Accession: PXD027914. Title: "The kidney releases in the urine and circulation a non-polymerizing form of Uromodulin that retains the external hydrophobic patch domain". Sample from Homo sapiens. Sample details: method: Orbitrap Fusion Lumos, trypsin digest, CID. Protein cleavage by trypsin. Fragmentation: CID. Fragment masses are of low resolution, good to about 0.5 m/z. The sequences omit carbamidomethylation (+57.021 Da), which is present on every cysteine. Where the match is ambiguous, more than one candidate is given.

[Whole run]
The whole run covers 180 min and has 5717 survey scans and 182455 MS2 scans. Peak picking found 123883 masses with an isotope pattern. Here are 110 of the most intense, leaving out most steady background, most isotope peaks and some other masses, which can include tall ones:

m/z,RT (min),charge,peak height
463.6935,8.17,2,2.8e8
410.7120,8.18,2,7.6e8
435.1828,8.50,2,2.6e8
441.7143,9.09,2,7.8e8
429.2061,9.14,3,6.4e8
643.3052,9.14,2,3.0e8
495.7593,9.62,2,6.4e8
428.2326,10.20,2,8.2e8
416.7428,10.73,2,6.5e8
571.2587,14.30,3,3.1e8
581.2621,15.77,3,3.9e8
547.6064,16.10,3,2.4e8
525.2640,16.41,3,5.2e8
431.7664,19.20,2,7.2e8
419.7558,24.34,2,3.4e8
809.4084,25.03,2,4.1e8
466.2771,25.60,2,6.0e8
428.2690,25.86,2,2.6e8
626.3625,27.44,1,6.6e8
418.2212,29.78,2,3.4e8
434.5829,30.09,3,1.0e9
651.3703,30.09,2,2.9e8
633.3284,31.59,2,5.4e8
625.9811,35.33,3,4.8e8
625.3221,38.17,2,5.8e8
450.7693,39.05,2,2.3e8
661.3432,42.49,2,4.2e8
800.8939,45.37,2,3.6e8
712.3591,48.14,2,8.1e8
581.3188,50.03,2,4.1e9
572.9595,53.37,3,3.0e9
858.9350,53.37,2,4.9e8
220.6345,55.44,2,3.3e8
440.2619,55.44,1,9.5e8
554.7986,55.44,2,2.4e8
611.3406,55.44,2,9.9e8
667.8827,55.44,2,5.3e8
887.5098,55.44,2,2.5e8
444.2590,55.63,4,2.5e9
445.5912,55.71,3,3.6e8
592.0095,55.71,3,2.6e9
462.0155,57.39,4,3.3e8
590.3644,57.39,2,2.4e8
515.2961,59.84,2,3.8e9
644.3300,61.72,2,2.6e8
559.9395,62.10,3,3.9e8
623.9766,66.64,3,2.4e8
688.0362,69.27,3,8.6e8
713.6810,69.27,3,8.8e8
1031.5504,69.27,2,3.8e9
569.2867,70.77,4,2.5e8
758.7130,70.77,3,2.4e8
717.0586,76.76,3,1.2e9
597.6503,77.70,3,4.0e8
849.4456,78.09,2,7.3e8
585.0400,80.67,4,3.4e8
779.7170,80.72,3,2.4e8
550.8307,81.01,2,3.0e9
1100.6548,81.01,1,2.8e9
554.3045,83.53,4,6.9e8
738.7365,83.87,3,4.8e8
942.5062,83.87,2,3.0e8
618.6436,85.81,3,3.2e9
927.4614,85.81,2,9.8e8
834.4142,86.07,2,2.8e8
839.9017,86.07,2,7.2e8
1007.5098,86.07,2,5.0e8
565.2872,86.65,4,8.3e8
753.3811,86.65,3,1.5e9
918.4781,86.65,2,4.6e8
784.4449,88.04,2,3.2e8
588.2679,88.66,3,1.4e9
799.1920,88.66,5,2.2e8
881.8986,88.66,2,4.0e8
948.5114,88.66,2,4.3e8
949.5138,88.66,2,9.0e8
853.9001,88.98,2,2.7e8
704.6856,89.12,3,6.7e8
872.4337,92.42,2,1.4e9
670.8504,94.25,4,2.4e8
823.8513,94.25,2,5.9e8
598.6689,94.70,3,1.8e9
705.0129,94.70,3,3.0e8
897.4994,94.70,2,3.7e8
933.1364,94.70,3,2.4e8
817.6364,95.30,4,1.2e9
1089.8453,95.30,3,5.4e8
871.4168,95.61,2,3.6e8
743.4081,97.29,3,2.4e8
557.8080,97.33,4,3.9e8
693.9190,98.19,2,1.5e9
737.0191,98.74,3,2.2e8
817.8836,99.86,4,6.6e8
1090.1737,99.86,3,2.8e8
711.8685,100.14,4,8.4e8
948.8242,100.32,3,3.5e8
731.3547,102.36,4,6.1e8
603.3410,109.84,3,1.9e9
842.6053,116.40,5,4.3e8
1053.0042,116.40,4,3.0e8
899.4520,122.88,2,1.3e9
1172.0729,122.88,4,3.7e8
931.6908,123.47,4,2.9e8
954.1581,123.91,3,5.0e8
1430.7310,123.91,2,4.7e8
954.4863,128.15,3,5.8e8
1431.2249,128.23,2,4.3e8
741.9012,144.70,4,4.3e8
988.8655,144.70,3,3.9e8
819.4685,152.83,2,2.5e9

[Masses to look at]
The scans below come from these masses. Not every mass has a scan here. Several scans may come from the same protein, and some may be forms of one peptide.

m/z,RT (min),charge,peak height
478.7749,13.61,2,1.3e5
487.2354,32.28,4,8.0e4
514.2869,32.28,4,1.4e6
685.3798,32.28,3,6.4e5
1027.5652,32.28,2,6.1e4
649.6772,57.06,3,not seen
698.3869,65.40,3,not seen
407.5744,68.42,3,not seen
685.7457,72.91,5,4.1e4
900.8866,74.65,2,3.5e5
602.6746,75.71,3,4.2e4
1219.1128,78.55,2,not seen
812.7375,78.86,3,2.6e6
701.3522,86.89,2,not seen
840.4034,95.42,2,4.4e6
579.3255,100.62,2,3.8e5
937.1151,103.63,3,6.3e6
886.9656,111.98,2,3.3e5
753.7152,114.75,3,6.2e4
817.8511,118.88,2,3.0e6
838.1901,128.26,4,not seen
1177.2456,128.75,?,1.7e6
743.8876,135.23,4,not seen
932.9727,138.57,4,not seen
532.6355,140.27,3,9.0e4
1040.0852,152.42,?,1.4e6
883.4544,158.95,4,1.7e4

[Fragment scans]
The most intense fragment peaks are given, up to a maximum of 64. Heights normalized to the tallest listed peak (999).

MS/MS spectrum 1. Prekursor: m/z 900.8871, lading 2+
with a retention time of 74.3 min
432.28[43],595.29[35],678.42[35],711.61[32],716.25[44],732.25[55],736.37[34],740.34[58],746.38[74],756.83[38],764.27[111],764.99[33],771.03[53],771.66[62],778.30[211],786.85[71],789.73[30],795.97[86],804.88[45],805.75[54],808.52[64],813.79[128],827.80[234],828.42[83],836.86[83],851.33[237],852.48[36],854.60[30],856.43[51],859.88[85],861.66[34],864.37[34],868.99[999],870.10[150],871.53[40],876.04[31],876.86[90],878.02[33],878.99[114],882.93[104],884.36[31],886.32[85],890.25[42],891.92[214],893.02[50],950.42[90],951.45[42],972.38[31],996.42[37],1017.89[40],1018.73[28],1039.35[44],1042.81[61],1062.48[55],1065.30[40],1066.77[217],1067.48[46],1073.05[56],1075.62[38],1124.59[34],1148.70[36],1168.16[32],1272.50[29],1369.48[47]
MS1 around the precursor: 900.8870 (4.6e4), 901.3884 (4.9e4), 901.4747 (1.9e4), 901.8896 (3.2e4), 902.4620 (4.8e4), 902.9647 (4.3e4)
What each peak is: no ion series assigned
Putative peptide: not identified

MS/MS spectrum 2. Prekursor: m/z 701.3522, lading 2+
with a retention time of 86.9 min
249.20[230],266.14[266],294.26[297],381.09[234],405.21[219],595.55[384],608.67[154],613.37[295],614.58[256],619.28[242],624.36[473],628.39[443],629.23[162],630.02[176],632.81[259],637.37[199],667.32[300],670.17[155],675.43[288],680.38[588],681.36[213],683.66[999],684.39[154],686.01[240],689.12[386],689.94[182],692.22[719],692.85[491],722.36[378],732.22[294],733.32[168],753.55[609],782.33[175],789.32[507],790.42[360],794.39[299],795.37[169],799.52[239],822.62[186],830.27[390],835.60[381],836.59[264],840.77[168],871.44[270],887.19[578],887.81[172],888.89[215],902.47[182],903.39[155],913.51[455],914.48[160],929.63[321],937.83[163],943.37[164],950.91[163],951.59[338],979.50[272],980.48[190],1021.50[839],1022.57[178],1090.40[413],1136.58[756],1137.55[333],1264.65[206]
What each peak is: 249.20 (b2-NH3); 266.14 (b2); 294.26 (y2); 381.09 (b3); 405.21 (y3-H2O); 628.39 (b10++); 632.81 (y10++); 680.38 (b5); 681.36 (b5 iso1); 692.22 (p-H2O++); 722.36 (y6); 794.39 (b6); 795.37 (b6 iso1); 835.60 (y7); 836.59 (y7 iso1); 979.50 (b8); 980.48 (b8 iso1); 1021.50 (y8); 1022.57 (y8 iso1); 1136.58 (y9); 1137.55 (y9 iso1); 1264.65 (y10)
Putative peptide: HQDWLNGKEFK, 99%

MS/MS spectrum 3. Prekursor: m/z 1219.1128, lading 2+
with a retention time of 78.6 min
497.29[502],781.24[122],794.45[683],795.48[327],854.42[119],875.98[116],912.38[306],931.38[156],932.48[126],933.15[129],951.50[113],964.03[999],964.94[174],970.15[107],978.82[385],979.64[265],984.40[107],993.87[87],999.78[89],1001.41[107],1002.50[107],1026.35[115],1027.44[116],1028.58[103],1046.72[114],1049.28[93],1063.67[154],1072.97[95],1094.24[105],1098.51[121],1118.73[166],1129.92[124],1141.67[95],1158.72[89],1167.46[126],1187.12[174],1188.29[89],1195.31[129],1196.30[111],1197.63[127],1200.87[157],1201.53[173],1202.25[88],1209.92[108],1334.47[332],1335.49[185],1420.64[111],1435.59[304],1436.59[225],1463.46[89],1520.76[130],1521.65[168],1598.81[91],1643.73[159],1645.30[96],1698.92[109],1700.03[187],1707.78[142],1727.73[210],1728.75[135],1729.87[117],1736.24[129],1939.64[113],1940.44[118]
What each peak is: 497.29 (y4); 794.45 (y7); 795.48 (y7 iso1); 854.42 (y15++); 931.38 (y8); 1209.92 (p-H2O++); 1420.64 (y12); 1521.65 (y13); 1643.73 (b15); 1707.78 (y15)
Putative peptide: SLWNAGTSVTCTLN[Deamidated]HPSLPPQR, 60%; alternatively SLWNAGTSVTCTLNHPSLPPQR at M+1, 10%; alternatively other, 30%
Either deamidation, or the instrument picked a heavier isotope.

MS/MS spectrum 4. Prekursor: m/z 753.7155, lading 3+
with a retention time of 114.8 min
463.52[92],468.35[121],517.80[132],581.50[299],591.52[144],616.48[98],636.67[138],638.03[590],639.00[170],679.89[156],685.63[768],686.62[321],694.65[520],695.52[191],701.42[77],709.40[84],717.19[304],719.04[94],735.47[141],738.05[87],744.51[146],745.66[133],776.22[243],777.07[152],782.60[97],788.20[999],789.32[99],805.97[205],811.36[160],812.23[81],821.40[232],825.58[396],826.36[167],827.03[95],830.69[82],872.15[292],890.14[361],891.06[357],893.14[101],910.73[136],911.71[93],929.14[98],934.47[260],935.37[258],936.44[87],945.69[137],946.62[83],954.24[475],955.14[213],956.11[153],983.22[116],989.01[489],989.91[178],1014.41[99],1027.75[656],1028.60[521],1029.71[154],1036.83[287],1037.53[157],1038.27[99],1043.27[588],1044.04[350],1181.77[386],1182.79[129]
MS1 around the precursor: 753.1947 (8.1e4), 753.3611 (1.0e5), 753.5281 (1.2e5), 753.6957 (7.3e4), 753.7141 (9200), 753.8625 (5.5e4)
What each peak is: no ion series assigned
Putative peptide: no confident match

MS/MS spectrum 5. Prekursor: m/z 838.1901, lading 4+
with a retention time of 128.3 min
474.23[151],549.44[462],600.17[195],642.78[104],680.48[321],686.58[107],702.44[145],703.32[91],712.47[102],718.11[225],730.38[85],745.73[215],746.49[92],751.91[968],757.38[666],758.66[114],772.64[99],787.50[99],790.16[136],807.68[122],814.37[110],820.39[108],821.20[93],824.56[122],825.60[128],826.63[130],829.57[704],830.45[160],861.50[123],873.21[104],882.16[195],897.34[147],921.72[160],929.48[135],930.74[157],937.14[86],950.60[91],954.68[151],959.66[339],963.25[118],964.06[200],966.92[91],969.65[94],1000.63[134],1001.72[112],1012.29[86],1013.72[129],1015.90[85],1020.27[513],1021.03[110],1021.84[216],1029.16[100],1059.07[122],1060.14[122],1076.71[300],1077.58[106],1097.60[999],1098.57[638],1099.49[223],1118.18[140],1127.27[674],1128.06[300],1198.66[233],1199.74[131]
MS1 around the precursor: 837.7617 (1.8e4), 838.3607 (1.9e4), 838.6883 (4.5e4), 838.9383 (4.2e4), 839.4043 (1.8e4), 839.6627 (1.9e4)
What each peak is: 474.23 (y3); 680.48 (b18+++); 702.44 (y5); 751.91 (b20+++); 882.16 (b16++); 929.48 (y7); 959.66 (b26+++); 1000.63 (y8); 1020.27 (b18++); 1076.71 (b19++); 1097.60 (y9); 1098.57 (y9 iso1); 1127.27 (b20++); 1198.66 (y10); 1199.74 (y10 iso1)
Putative peptide: ETKTPECPSHTQPLGVYLLTPAVQDLWLR, 99%

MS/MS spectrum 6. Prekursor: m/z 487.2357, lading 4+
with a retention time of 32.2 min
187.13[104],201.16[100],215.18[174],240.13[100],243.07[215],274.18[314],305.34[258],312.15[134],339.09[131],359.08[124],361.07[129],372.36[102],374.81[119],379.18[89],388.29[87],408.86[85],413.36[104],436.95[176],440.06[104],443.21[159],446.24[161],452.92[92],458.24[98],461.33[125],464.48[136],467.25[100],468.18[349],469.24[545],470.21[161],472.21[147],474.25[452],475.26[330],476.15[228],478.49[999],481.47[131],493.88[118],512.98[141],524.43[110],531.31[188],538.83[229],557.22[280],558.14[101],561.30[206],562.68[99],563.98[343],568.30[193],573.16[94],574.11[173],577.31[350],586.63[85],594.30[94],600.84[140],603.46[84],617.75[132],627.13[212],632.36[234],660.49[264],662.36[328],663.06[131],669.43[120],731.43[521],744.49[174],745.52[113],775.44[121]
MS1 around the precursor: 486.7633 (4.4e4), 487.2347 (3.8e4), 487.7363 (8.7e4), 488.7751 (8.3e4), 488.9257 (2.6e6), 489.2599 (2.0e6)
What each peak is: no ion series assigned
Putative peptide: not identified

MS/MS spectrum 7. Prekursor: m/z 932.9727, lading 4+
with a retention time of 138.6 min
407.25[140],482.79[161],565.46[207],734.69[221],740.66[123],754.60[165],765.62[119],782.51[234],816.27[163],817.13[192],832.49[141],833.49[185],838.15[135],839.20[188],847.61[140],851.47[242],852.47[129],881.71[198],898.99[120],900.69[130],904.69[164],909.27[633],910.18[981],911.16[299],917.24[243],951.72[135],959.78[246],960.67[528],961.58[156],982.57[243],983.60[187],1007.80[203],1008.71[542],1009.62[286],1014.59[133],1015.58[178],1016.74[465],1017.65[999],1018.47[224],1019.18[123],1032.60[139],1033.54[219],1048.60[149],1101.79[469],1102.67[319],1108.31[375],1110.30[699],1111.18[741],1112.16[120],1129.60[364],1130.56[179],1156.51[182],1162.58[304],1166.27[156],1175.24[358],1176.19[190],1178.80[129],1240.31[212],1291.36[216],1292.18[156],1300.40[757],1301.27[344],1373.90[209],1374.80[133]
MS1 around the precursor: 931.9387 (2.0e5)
What each peak is: 407.25 (b3); 565.46 (b9++); 833.49 (y7-H2O); 851.47 (y7); 852.47 (y7 iso1); 904.69 (b15++); 982.57 (b8); 983.60 (b8 iso1); 1033.54 (b17++ or y9-H2O); 1108.31 (y28+++); 1129.60 (b9); 1130.56 (b9 iso1); 1300.40 (y22++); 1373.90 (y23++)
Putative peptide: RHILQ[Deamidated]VHPFSMDFTPEERQTILEAYEEAALR at M+1, 25%; alternatively RHILQVHPFSMDFTPEERQ[Deamidated]TILEAYEEAALR at M+1, 20%; alternatively other, 55%

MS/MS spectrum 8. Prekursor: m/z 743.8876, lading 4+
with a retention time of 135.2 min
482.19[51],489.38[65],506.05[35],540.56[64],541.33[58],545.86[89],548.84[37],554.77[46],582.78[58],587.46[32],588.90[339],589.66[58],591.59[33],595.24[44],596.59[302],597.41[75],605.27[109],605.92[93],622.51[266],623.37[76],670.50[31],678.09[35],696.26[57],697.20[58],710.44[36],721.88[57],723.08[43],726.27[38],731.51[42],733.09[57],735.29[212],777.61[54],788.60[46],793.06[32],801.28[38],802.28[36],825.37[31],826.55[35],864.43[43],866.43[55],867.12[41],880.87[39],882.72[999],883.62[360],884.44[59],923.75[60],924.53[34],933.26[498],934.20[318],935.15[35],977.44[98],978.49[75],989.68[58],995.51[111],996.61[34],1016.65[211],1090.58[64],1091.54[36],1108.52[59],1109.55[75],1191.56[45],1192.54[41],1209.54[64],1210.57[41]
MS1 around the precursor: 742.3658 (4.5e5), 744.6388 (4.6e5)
What each peak is: 482.19 (y3); 545.86 (b10-H2O++); 588.90 (y14+++); 595.24 (y4); 605.27 (b11++); 622.51 (y15+++); 696.26 (y5); 882.72 (y14++); 933.26 (y15++); 977.44 (b9-H2O); 989.68 (y16++); 995.51 (b9); 996.61 (b9 iso1); 1090.58 (b10-H2O); 1108.52 (b10); 1209.54 (b11); 1210.57 (b11 iso1)
Putative peptide: ESVTDHVNLITPLEKPLQN[Deamidated]FTLCFR, 50%; alternatively ESVTDHVNLITPLEKPLQ[Deamidated]NFTLCFR, 35%; alternatively other, 15%
Positional isomers that this scan does not fully resolve.

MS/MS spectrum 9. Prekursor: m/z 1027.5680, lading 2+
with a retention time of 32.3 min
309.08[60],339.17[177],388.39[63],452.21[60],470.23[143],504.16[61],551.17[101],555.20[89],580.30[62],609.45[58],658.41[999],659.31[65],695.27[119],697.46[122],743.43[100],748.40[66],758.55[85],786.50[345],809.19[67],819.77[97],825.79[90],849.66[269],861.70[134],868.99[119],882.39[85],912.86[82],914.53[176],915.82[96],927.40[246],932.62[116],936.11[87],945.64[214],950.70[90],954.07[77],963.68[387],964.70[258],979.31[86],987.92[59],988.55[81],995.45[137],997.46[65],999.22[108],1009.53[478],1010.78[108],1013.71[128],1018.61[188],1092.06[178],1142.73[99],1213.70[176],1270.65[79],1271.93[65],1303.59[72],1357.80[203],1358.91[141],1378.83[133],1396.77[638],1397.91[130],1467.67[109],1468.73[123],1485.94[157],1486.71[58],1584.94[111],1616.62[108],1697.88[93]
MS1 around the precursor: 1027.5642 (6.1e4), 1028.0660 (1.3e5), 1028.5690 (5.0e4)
What each peak is: 339.17 (b3-H2O); 452.21 (b4-H2O); 470.23 (b4); 504.16 (y4); 658.41 (y6); 659.31 (y6 iso1); 697.46 (b6); 743.43 (y14++); 786.50 (y7); 849.66 (y16++); 914.53 (y8); 954.07 (y18-H2O++); 1013.71 (y9); 1018.61 (p-H2O++); 1142.73 (y10); 1213.70 (y11); 1270.65 (y12); 1357.80 (y13); 1358.91 (y13 iso1); 1378.83 (b13-H2O); 1396.77 (b13); 1397.91 (b13 iso1); 1468.73 (y14-NH3); 1485.94 (y14); 1584.94 (y15); 1697.88 (y16)
Putative peptide: EVQLVQSGAEVKKPGESLR, 99%

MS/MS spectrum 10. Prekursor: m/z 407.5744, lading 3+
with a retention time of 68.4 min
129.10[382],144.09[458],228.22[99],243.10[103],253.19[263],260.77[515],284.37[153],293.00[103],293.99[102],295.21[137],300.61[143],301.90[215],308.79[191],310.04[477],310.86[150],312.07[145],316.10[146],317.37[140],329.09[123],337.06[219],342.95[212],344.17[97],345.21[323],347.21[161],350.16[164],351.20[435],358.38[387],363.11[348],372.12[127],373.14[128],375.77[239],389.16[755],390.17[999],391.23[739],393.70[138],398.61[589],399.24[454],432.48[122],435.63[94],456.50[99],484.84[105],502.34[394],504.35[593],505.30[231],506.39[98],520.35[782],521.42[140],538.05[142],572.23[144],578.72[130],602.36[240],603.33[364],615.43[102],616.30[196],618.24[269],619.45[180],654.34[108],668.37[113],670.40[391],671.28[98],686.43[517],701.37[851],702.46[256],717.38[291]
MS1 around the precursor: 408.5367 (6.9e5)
What each peak is: 129.10 (y1-H2O); 310.04 (y5++); 351.20 (b6++); 389.16 (y3-H2O); 502.34 (y4-H2O); 520.35 (y4); 521.42 (y4 iso1); 538.05 (b9++ or y9-H2O++); 602.36 (b5); 701.37 (b6); 702.46 (b6 iso1)
Putative peptide: KLSSWVLLM[Oxidation]K, 20%; alternatively FPFLPILVM[Oxidation]K, 15%; alternatively other, 65%
The fragments do not clearly separate these candidates.

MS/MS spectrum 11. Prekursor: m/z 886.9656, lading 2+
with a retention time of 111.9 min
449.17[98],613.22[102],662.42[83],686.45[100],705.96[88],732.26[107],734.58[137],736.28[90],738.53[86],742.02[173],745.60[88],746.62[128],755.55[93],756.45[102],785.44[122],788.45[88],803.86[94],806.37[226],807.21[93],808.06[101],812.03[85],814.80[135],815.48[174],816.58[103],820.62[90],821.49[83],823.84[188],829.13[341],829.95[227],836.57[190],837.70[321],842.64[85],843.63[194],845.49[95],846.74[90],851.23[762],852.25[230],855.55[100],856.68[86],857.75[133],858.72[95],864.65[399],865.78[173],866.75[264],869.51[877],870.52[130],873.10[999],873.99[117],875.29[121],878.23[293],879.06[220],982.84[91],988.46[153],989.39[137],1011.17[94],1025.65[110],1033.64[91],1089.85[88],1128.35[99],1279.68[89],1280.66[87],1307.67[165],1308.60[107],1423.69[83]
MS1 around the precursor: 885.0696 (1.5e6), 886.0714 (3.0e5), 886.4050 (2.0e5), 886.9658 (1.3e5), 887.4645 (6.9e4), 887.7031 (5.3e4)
What each peak is: no ion series assigned
Putative peptide: no confident match

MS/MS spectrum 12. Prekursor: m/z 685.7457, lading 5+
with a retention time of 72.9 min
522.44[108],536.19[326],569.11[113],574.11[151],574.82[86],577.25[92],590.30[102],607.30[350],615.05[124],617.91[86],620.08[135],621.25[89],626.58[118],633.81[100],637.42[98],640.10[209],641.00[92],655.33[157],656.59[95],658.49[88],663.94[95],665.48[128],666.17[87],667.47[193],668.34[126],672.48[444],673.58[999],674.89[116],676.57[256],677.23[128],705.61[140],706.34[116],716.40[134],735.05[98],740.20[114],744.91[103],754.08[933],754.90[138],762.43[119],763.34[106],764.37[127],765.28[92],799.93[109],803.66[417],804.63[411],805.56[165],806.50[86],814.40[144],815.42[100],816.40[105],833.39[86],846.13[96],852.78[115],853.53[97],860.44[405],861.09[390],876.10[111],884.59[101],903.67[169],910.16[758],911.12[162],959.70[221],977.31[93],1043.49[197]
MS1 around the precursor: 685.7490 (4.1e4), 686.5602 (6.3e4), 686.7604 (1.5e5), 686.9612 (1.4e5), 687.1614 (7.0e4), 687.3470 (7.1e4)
What each peak is: 655.33 (b5-H2O); 658.49 (y6); 672.48 (y12++ or y18+++); 754.08 (y13++); 803.66 (y14++); 861.09 (b15++)
Putative peptide: SVHWYQQKPGQ[Deamidated]APVLVVYDDSDRPSGIPER, 25%; alternatively SVHWYQ[Deamidated]QKPGQAPVLVVYDDSDRPSGIPER, 20%; alternatively SVHWYQQ[Deamidated]KPGQAPVLVVYDDSDRPSGIPER, 20%; alternatively SVHWYQQKPGQAPVLVVYDDSDRPSGIPER at M+1, 15%; alternatively other, 20%

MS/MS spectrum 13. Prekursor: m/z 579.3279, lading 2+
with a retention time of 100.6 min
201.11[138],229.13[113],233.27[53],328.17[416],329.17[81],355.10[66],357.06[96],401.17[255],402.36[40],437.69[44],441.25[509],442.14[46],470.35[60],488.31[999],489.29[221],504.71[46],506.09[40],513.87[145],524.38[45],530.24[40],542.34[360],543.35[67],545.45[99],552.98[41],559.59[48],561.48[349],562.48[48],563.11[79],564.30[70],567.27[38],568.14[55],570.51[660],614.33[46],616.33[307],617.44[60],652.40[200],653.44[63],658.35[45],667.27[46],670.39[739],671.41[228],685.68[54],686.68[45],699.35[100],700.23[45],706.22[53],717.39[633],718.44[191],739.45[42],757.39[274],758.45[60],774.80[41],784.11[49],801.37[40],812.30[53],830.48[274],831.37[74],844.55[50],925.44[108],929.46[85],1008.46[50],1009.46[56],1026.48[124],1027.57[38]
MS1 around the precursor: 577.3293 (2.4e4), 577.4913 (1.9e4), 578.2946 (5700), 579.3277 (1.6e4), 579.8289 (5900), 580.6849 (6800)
What each peak is: 201.11 (a2); 229.13 (b2); 328.17 (b3); 441.25 (b4); 442.14 (b4 iso1); 470.35 (y4-H2O); 488.31 (y4); 489.29 (y4 iso1); 524.38 (b5-H2O); 542.34 (b5); 543.35 (b5 iso1); 570.51 (p-H2O++); 616.33 (y5); 617.44 (y5 iso1); 652.40 (b6-H2O); 670.39 (b6); 671.41 (b6 iso1); 699.35 (y6-H2O); 700.23 (y6-H2O iso1); 717.39 (y6); 718.44 (y6 iso1); 830.48 (y7); 831.37 (y7 iso1); 929.46 (y8)
Putative peptide: DLVITQELAR, 80%; alternatively other, 20%

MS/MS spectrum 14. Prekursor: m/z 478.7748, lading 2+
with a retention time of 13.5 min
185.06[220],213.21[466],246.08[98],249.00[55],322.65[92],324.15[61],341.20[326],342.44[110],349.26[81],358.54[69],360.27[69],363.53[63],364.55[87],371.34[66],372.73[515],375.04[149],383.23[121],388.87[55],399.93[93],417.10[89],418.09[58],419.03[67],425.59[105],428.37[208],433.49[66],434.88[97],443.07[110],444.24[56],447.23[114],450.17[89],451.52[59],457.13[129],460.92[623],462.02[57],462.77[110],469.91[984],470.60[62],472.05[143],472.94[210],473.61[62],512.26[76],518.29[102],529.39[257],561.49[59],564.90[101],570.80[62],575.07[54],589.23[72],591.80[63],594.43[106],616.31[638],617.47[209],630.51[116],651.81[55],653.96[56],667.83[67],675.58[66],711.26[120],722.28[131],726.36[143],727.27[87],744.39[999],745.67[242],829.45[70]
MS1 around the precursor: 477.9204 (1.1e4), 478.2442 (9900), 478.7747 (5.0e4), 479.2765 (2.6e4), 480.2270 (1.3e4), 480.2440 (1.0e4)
What each peak is: 185.06 (a2); 213.21 (b2); 246.08 (y2); 324.15 (b3-NH3); 341.20 (b3); 372.73 (y7++); 375.04 (y3); 428.37 (b4); 469.91 (p-H2O++); 472.05 (y4); 512.26 (y5-NH3); 529.39 (y5); 616.31 (y6); 617.47 (y6 iso1); 711.26 (b7); 726.36 (y7-H2O); 727.27 (y7-H2O iso1); 744.39 (y7)
Putative peptide: LVQSGPEVK, 99%

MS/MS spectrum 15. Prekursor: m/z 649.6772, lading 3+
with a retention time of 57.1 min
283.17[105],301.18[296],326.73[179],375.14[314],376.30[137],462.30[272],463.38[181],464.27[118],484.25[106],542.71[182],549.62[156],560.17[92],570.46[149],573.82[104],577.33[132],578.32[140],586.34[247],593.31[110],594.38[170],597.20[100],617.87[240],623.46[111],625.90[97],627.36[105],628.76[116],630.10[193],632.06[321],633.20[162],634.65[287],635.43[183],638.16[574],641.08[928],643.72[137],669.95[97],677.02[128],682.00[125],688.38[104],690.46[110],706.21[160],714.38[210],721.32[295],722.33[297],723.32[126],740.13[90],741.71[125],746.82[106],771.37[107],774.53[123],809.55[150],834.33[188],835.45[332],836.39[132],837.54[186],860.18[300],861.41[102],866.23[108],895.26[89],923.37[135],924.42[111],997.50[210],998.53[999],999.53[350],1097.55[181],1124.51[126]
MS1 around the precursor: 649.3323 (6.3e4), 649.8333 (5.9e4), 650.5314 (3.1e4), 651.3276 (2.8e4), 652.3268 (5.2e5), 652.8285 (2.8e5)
What each peak is: no ion series assigned
Putative peptide: not identified

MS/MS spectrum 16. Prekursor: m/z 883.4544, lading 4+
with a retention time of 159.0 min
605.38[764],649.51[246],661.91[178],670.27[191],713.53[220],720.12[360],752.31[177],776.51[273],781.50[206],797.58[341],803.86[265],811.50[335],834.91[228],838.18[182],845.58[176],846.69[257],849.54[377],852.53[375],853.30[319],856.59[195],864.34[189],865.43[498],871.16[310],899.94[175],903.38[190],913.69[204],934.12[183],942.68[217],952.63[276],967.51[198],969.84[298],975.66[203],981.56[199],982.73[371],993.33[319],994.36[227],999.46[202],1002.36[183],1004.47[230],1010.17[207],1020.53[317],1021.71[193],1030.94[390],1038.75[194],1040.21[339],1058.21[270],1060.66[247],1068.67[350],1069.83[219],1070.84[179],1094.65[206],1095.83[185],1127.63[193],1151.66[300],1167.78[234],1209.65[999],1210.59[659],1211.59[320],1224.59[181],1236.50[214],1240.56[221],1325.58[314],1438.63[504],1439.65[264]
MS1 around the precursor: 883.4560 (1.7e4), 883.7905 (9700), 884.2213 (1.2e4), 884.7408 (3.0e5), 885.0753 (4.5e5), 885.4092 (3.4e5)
What each peak is: 852.53 (y24+++); 913.69 (y8); 1094.65 (y10-NH3); 1151.66 (y22++); 1224.59 (y11)
Putative peptide: TQETM[Oxidation]LQQRPSVFQGTNGTSVITPLDPTAQLR, 60%; alternatively other, 40%

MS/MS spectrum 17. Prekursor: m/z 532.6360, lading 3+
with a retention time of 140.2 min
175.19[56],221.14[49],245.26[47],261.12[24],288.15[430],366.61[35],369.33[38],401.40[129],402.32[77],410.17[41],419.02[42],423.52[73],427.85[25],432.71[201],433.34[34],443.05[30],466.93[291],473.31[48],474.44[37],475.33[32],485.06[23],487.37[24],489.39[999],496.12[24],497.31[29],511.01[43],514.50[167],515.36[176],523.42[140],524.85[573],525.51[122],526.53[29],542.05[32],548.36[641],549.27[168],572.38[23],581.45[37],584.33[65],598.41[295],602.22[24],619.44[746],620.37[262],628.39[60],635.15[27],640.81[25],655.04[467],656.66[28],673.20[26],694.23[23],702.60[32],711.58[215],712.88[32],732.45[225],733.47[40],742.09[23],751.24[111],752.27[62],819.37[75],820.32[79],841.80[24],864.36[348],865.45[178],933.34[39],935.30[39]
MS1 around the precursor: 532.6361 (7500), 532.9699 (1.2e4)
What each peak is: no ion series assigned
Putative peptide: unidentified

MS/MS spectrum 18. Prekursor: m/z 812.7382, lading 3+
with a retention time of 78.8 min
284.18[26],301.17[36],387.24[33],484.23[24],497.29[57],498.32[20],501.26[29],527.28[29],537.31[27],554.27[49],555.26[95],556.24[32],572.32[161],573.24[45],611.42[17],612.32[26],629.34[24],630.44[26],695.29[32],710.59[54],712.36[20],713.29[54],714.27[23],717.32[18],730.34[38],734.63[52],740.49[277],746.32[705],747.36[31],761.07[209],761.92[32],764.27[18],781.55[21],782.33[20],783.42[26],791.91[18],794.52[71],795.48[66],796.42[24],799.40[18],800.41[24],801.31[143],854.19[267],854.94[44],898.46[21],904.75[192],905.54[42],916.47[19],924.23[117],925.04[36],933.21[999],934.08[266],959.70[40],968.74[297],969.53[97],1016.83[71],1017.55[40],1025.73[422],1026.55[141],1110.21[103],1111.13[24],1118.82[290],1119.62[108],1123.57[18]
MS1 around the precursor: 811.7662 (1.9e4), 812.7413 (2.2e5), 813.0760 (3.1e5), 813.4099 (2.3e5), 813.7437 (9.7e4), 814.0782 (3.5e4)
What each peak is: 387.24 (b3); 484.23 (b4-NH3); 497.29 (y4); 498.32 (y4 iso1); 501.26 (b4); 554.27 (b5-H2O); 555.26 (b5-NH3); 556.24 (b5-NH3 iso1); 572.32 (b5); 573.24 (b5 iso1); 612.32 (b6-NH3); 629.34 (b6); 630.44 (y11++); 710.59 (y12++); 730.34 (b7); 746.32 (y20+++); 761.07 (y13++); 794.52 (y7); 800.41 (b8-NH3); 854.19 (y15++); 898.46 (b9-H2O); 904.75 (y16++); 916.47 (b9); 924.23 (y17-H2O++); 933.21 (y17++); 968.74 (y18++); 1017.55 (b10); 1025.73 (y19++); 1118.82 (y20++)
Putative peptide: SLWNAGTSVTCTLNHPSLPPQR, 99%

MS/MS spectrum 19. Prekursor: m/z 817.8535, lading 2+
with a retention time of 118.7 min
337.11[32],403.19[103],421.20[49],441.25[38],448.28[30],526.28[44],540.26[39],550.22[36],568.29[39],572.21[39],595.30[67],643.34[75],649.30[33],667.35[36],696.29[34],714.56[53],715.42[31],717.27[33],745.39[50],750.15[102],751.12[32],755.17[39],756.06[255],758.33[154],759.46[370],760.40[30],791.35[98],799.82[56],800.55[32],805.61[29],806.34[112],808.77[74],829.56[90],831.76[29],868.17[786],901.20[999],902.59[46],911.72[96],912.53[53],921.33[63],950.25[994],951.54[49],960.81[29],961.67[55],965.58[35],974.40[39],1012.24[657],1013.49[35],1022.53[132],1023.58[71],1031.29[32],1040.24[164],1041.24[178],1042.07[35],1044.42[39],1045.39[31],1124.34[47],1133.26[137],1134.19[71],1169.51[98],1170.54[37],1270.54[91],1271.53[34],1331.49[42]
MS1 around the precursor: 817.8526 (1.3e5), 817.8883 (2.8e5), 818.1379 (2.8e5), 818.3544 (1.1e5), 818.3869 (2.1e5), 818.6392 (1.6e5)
What each peak is: 337.11 (a4); 441.25 (y3); 448.28 (b5-H2O); 572.21 (y4); 595.30 (b6-H2O); 643.34 (y5); 696.29 (b7-H2O); 717.27 (y11++); 759.46 (b13++); 806.34 (y6); 921.33 (y7); 974.40 (b9-H2O); 1022.53 (y8); 1023.58 (y8 iso1); 1169.51 (y9); 1170.54 (y9 iso1); 1270.54 (y10); 1271.53 (y10 iso1); 1331.49 (b12)
Putative peptide: GSGYTFTDYAMHWV, 99%

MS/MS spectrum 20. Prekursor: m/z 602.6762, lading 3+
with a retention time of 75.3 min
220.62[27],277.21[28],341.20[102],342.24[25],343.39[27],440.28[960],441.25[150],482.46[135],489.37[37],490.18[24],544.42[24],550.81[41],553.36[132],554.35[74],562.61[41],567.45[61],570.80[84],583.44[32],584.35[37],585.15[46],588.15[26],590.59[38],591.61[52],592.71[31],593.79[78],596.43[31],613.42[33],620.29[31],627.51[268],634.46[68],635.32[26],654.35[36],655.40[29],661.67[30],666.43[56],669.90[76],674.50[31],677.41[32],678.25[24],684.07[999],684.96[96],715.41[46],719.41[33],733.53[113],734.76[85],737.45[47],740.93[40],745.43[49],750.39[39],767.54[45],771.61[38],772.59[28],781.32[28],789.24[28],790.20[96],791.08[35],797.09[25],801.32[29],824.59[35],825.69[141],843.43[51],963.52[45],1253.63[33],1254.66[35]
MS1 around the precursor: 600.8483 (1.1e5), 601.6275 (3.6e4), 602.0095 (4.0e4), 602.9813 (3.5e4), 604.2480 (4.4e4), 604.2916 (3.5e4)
What each peak is: 440.28 (b3); 441.25 (b3 iso1); 634.46 (y10++); 684.07 (y11++); 750.39 (b6-NH3); 767.54 (b6)
Putative peptide: WRPVVEKLLLM[Oxidation]SYR, 90%

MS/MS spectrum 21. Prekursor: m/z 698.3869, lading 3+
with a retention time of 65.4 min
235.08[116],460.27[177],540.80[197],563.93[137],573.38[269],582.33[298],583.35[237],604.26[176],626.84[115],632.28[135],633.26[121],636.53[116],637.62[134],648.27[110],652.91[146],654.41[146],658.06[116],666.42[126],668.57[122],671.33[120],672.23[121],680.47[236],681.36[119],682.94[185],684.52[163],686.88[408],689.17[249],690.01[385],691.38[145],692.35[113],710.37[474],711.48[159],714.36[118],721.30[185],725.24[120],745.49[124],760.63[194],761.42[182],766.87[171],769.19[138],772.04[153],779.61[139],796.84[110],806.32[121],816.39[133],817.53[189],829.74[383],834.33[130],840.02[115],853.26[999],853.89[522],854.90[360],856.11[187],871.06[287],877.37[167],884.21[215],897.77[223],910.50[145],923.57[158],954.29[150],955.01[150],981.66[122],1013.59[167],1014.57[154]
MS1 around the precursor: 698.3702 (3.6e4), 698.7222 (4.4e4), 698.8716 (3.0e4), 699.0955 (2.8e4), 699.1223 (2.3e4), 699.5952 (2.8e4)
What each peak is: 460.27 (y4); 540.80 (y10++); 573.38 (y5); 710.37 (y6); 711.48 (y6 iso1); 769.19 (y15++); 817.53 (b17++ or y16-H2O++); 897.77 (y18++); 910.50 (y8); 954.29 (y19++); 981.66 (y9); 1013.59 (b11)
Putative peptide: VSLAADRGGADVASIHLLTAR, 99%

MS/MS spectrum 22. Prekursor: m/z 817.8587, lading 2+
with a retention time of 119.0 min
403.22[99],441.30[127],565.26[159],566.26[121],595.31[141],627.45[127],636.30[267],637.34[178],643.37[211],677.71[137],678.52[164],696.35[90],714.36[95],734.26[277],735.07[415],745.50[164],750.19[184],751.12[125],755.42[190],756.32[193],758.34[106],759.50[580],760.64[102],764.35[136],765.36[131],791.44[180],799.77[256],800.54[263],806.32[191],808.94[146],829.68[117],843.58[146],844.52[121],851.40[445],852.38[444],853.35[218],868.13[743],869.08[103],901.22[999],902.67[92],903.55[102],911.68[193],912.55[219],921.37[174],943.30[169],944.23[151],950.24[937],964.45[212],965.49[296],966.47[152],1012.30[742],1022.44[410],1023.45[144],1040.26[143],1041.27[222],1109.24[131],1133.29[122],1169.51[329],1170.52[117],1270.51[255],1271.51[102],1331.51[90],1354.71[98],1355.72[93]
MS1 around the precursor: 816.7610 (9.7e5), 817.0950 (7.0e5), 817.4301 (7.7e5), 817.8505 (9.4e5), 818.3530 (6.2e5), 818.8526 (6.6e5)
Same precursor as scan 19 and at about the same time. Shared peaks include that scan's b13++, y3, y5, y6, y7, y8, y9 and y10.
What each peak is: 441.30 (y3); 595.31 (b6-H2O); 643.37 (y5); 696.35 (b7-H2O); 714.36 (b7); 759.50 (b13++); 806.32 (y6); 808.94 (p-H2O++); 921.37 (y7); 964.45 (a9); 1022.44 (y8); 1023.45 (y8 iso1); 1169.51 (y9); 1170.52 (y9 iso1); 1270.51 (y10); 1271.51 (y10 iso1); 1331.51 (b12)
Putative peptide: GSGYTFTDYAMHWV, 99%

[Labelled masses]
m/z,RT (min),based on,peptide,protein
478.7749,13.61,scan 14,LVQSGPEVK,IGHV1-58
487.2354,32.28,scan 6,unknown,-
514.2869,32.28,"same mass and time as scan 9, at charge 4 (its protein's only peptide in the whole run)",EVQLVQSGAEVKKPGESLR,IGHV5-10-1 (rests on one peptide)
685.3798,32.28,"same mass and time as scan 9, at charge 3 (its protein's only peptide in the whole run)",EVQLVQSGAEVKKPGESLR,IGHV5-10-1 (rests on one peptide)
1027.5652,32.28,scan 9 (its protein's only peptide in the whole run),EVQLVQSGAEVKKPGESLR,IGHV5-10-1 (rests on one peptide)
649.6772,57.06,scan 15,unknown,-
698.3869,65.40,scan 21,VSLAADRGGADVASIHLLTAR,TG
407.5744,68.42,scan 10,KLSSWVLLM[Oxidation]K (only a guess),"SERPINA1, if the peptide is right"
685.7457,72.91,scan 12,SVHWYQQKPGQ[Deamidated]APVLVVYDDSDRPSGIPER (only a guess),"IGLV3-21, if the peptide is right"
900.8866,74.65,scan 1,unknown,-
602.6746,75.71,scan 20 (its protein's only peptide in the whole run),WRPVVEKLLLM[Oxidation]SYR,THADA (rests on one peptide)
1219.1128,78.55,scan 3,SLWNAGTSVTCTLN[Deamidated]HPSLPPQR (uncertain),"Immunoglobulin delta heavy chain (P0DOX3) (or a close relative), if the peptide is right"
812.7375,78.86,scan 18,SLWNAGTSVTCTLNHPSLPPQR,Immunoglobulin delta heavy chain (P0DOX3) (or a close relative)
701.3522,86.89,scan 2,HQDWLNGKEFK,-
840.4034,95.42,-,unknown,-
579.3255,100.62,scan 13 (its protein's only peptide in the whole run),DLVITQELAR (uncertain),"CFAP46, if the peptide is right (rests on one peptide)"
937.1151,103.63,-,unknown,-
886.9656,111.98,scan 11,unknown,-
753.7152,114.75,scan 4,unknown,-
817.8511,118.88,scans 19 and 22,GSGYTFTDYAMHWV,-
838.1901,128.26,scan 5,ETKTPECPSHTQPLGVYLLTPAVQDLWLR,Immunoglobulin delta heavy chain (P0DOX3) (or a close relative)
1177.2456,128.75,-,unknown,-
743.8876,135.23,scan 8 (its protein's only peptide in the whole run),ESVTDHVNLITPLEKPLQN[Deamidated]FTLCFR (site uncertain),APCS (rests on one peptide)
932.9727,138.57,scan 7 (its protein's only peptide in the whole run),RHILQ[Deamidated]VHPFSMDFTPEERQTILEAYEEAALR at M+1 (only a guess),"ZFTA, if the peptide is right (rests on one peptide)"
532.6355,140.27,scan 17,unknown,-
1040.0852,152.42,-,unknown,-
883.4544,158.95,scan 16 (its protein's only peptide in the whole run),TQETM[Oxidation]LQQRPSVFQGTNGTSVITPLDPTAQLR (uncertain),"NCOR1, if the peptide is right (rests on one peptide)"

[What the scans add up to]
- Scans 5 and 18: 2 peptides of Immunoglobulin delta heavy chain (P0DOX3). These scans cover residues 284-312 and 368-389 of its 512 residues. Each could also come from a close relative. Scan 3 may belong here too.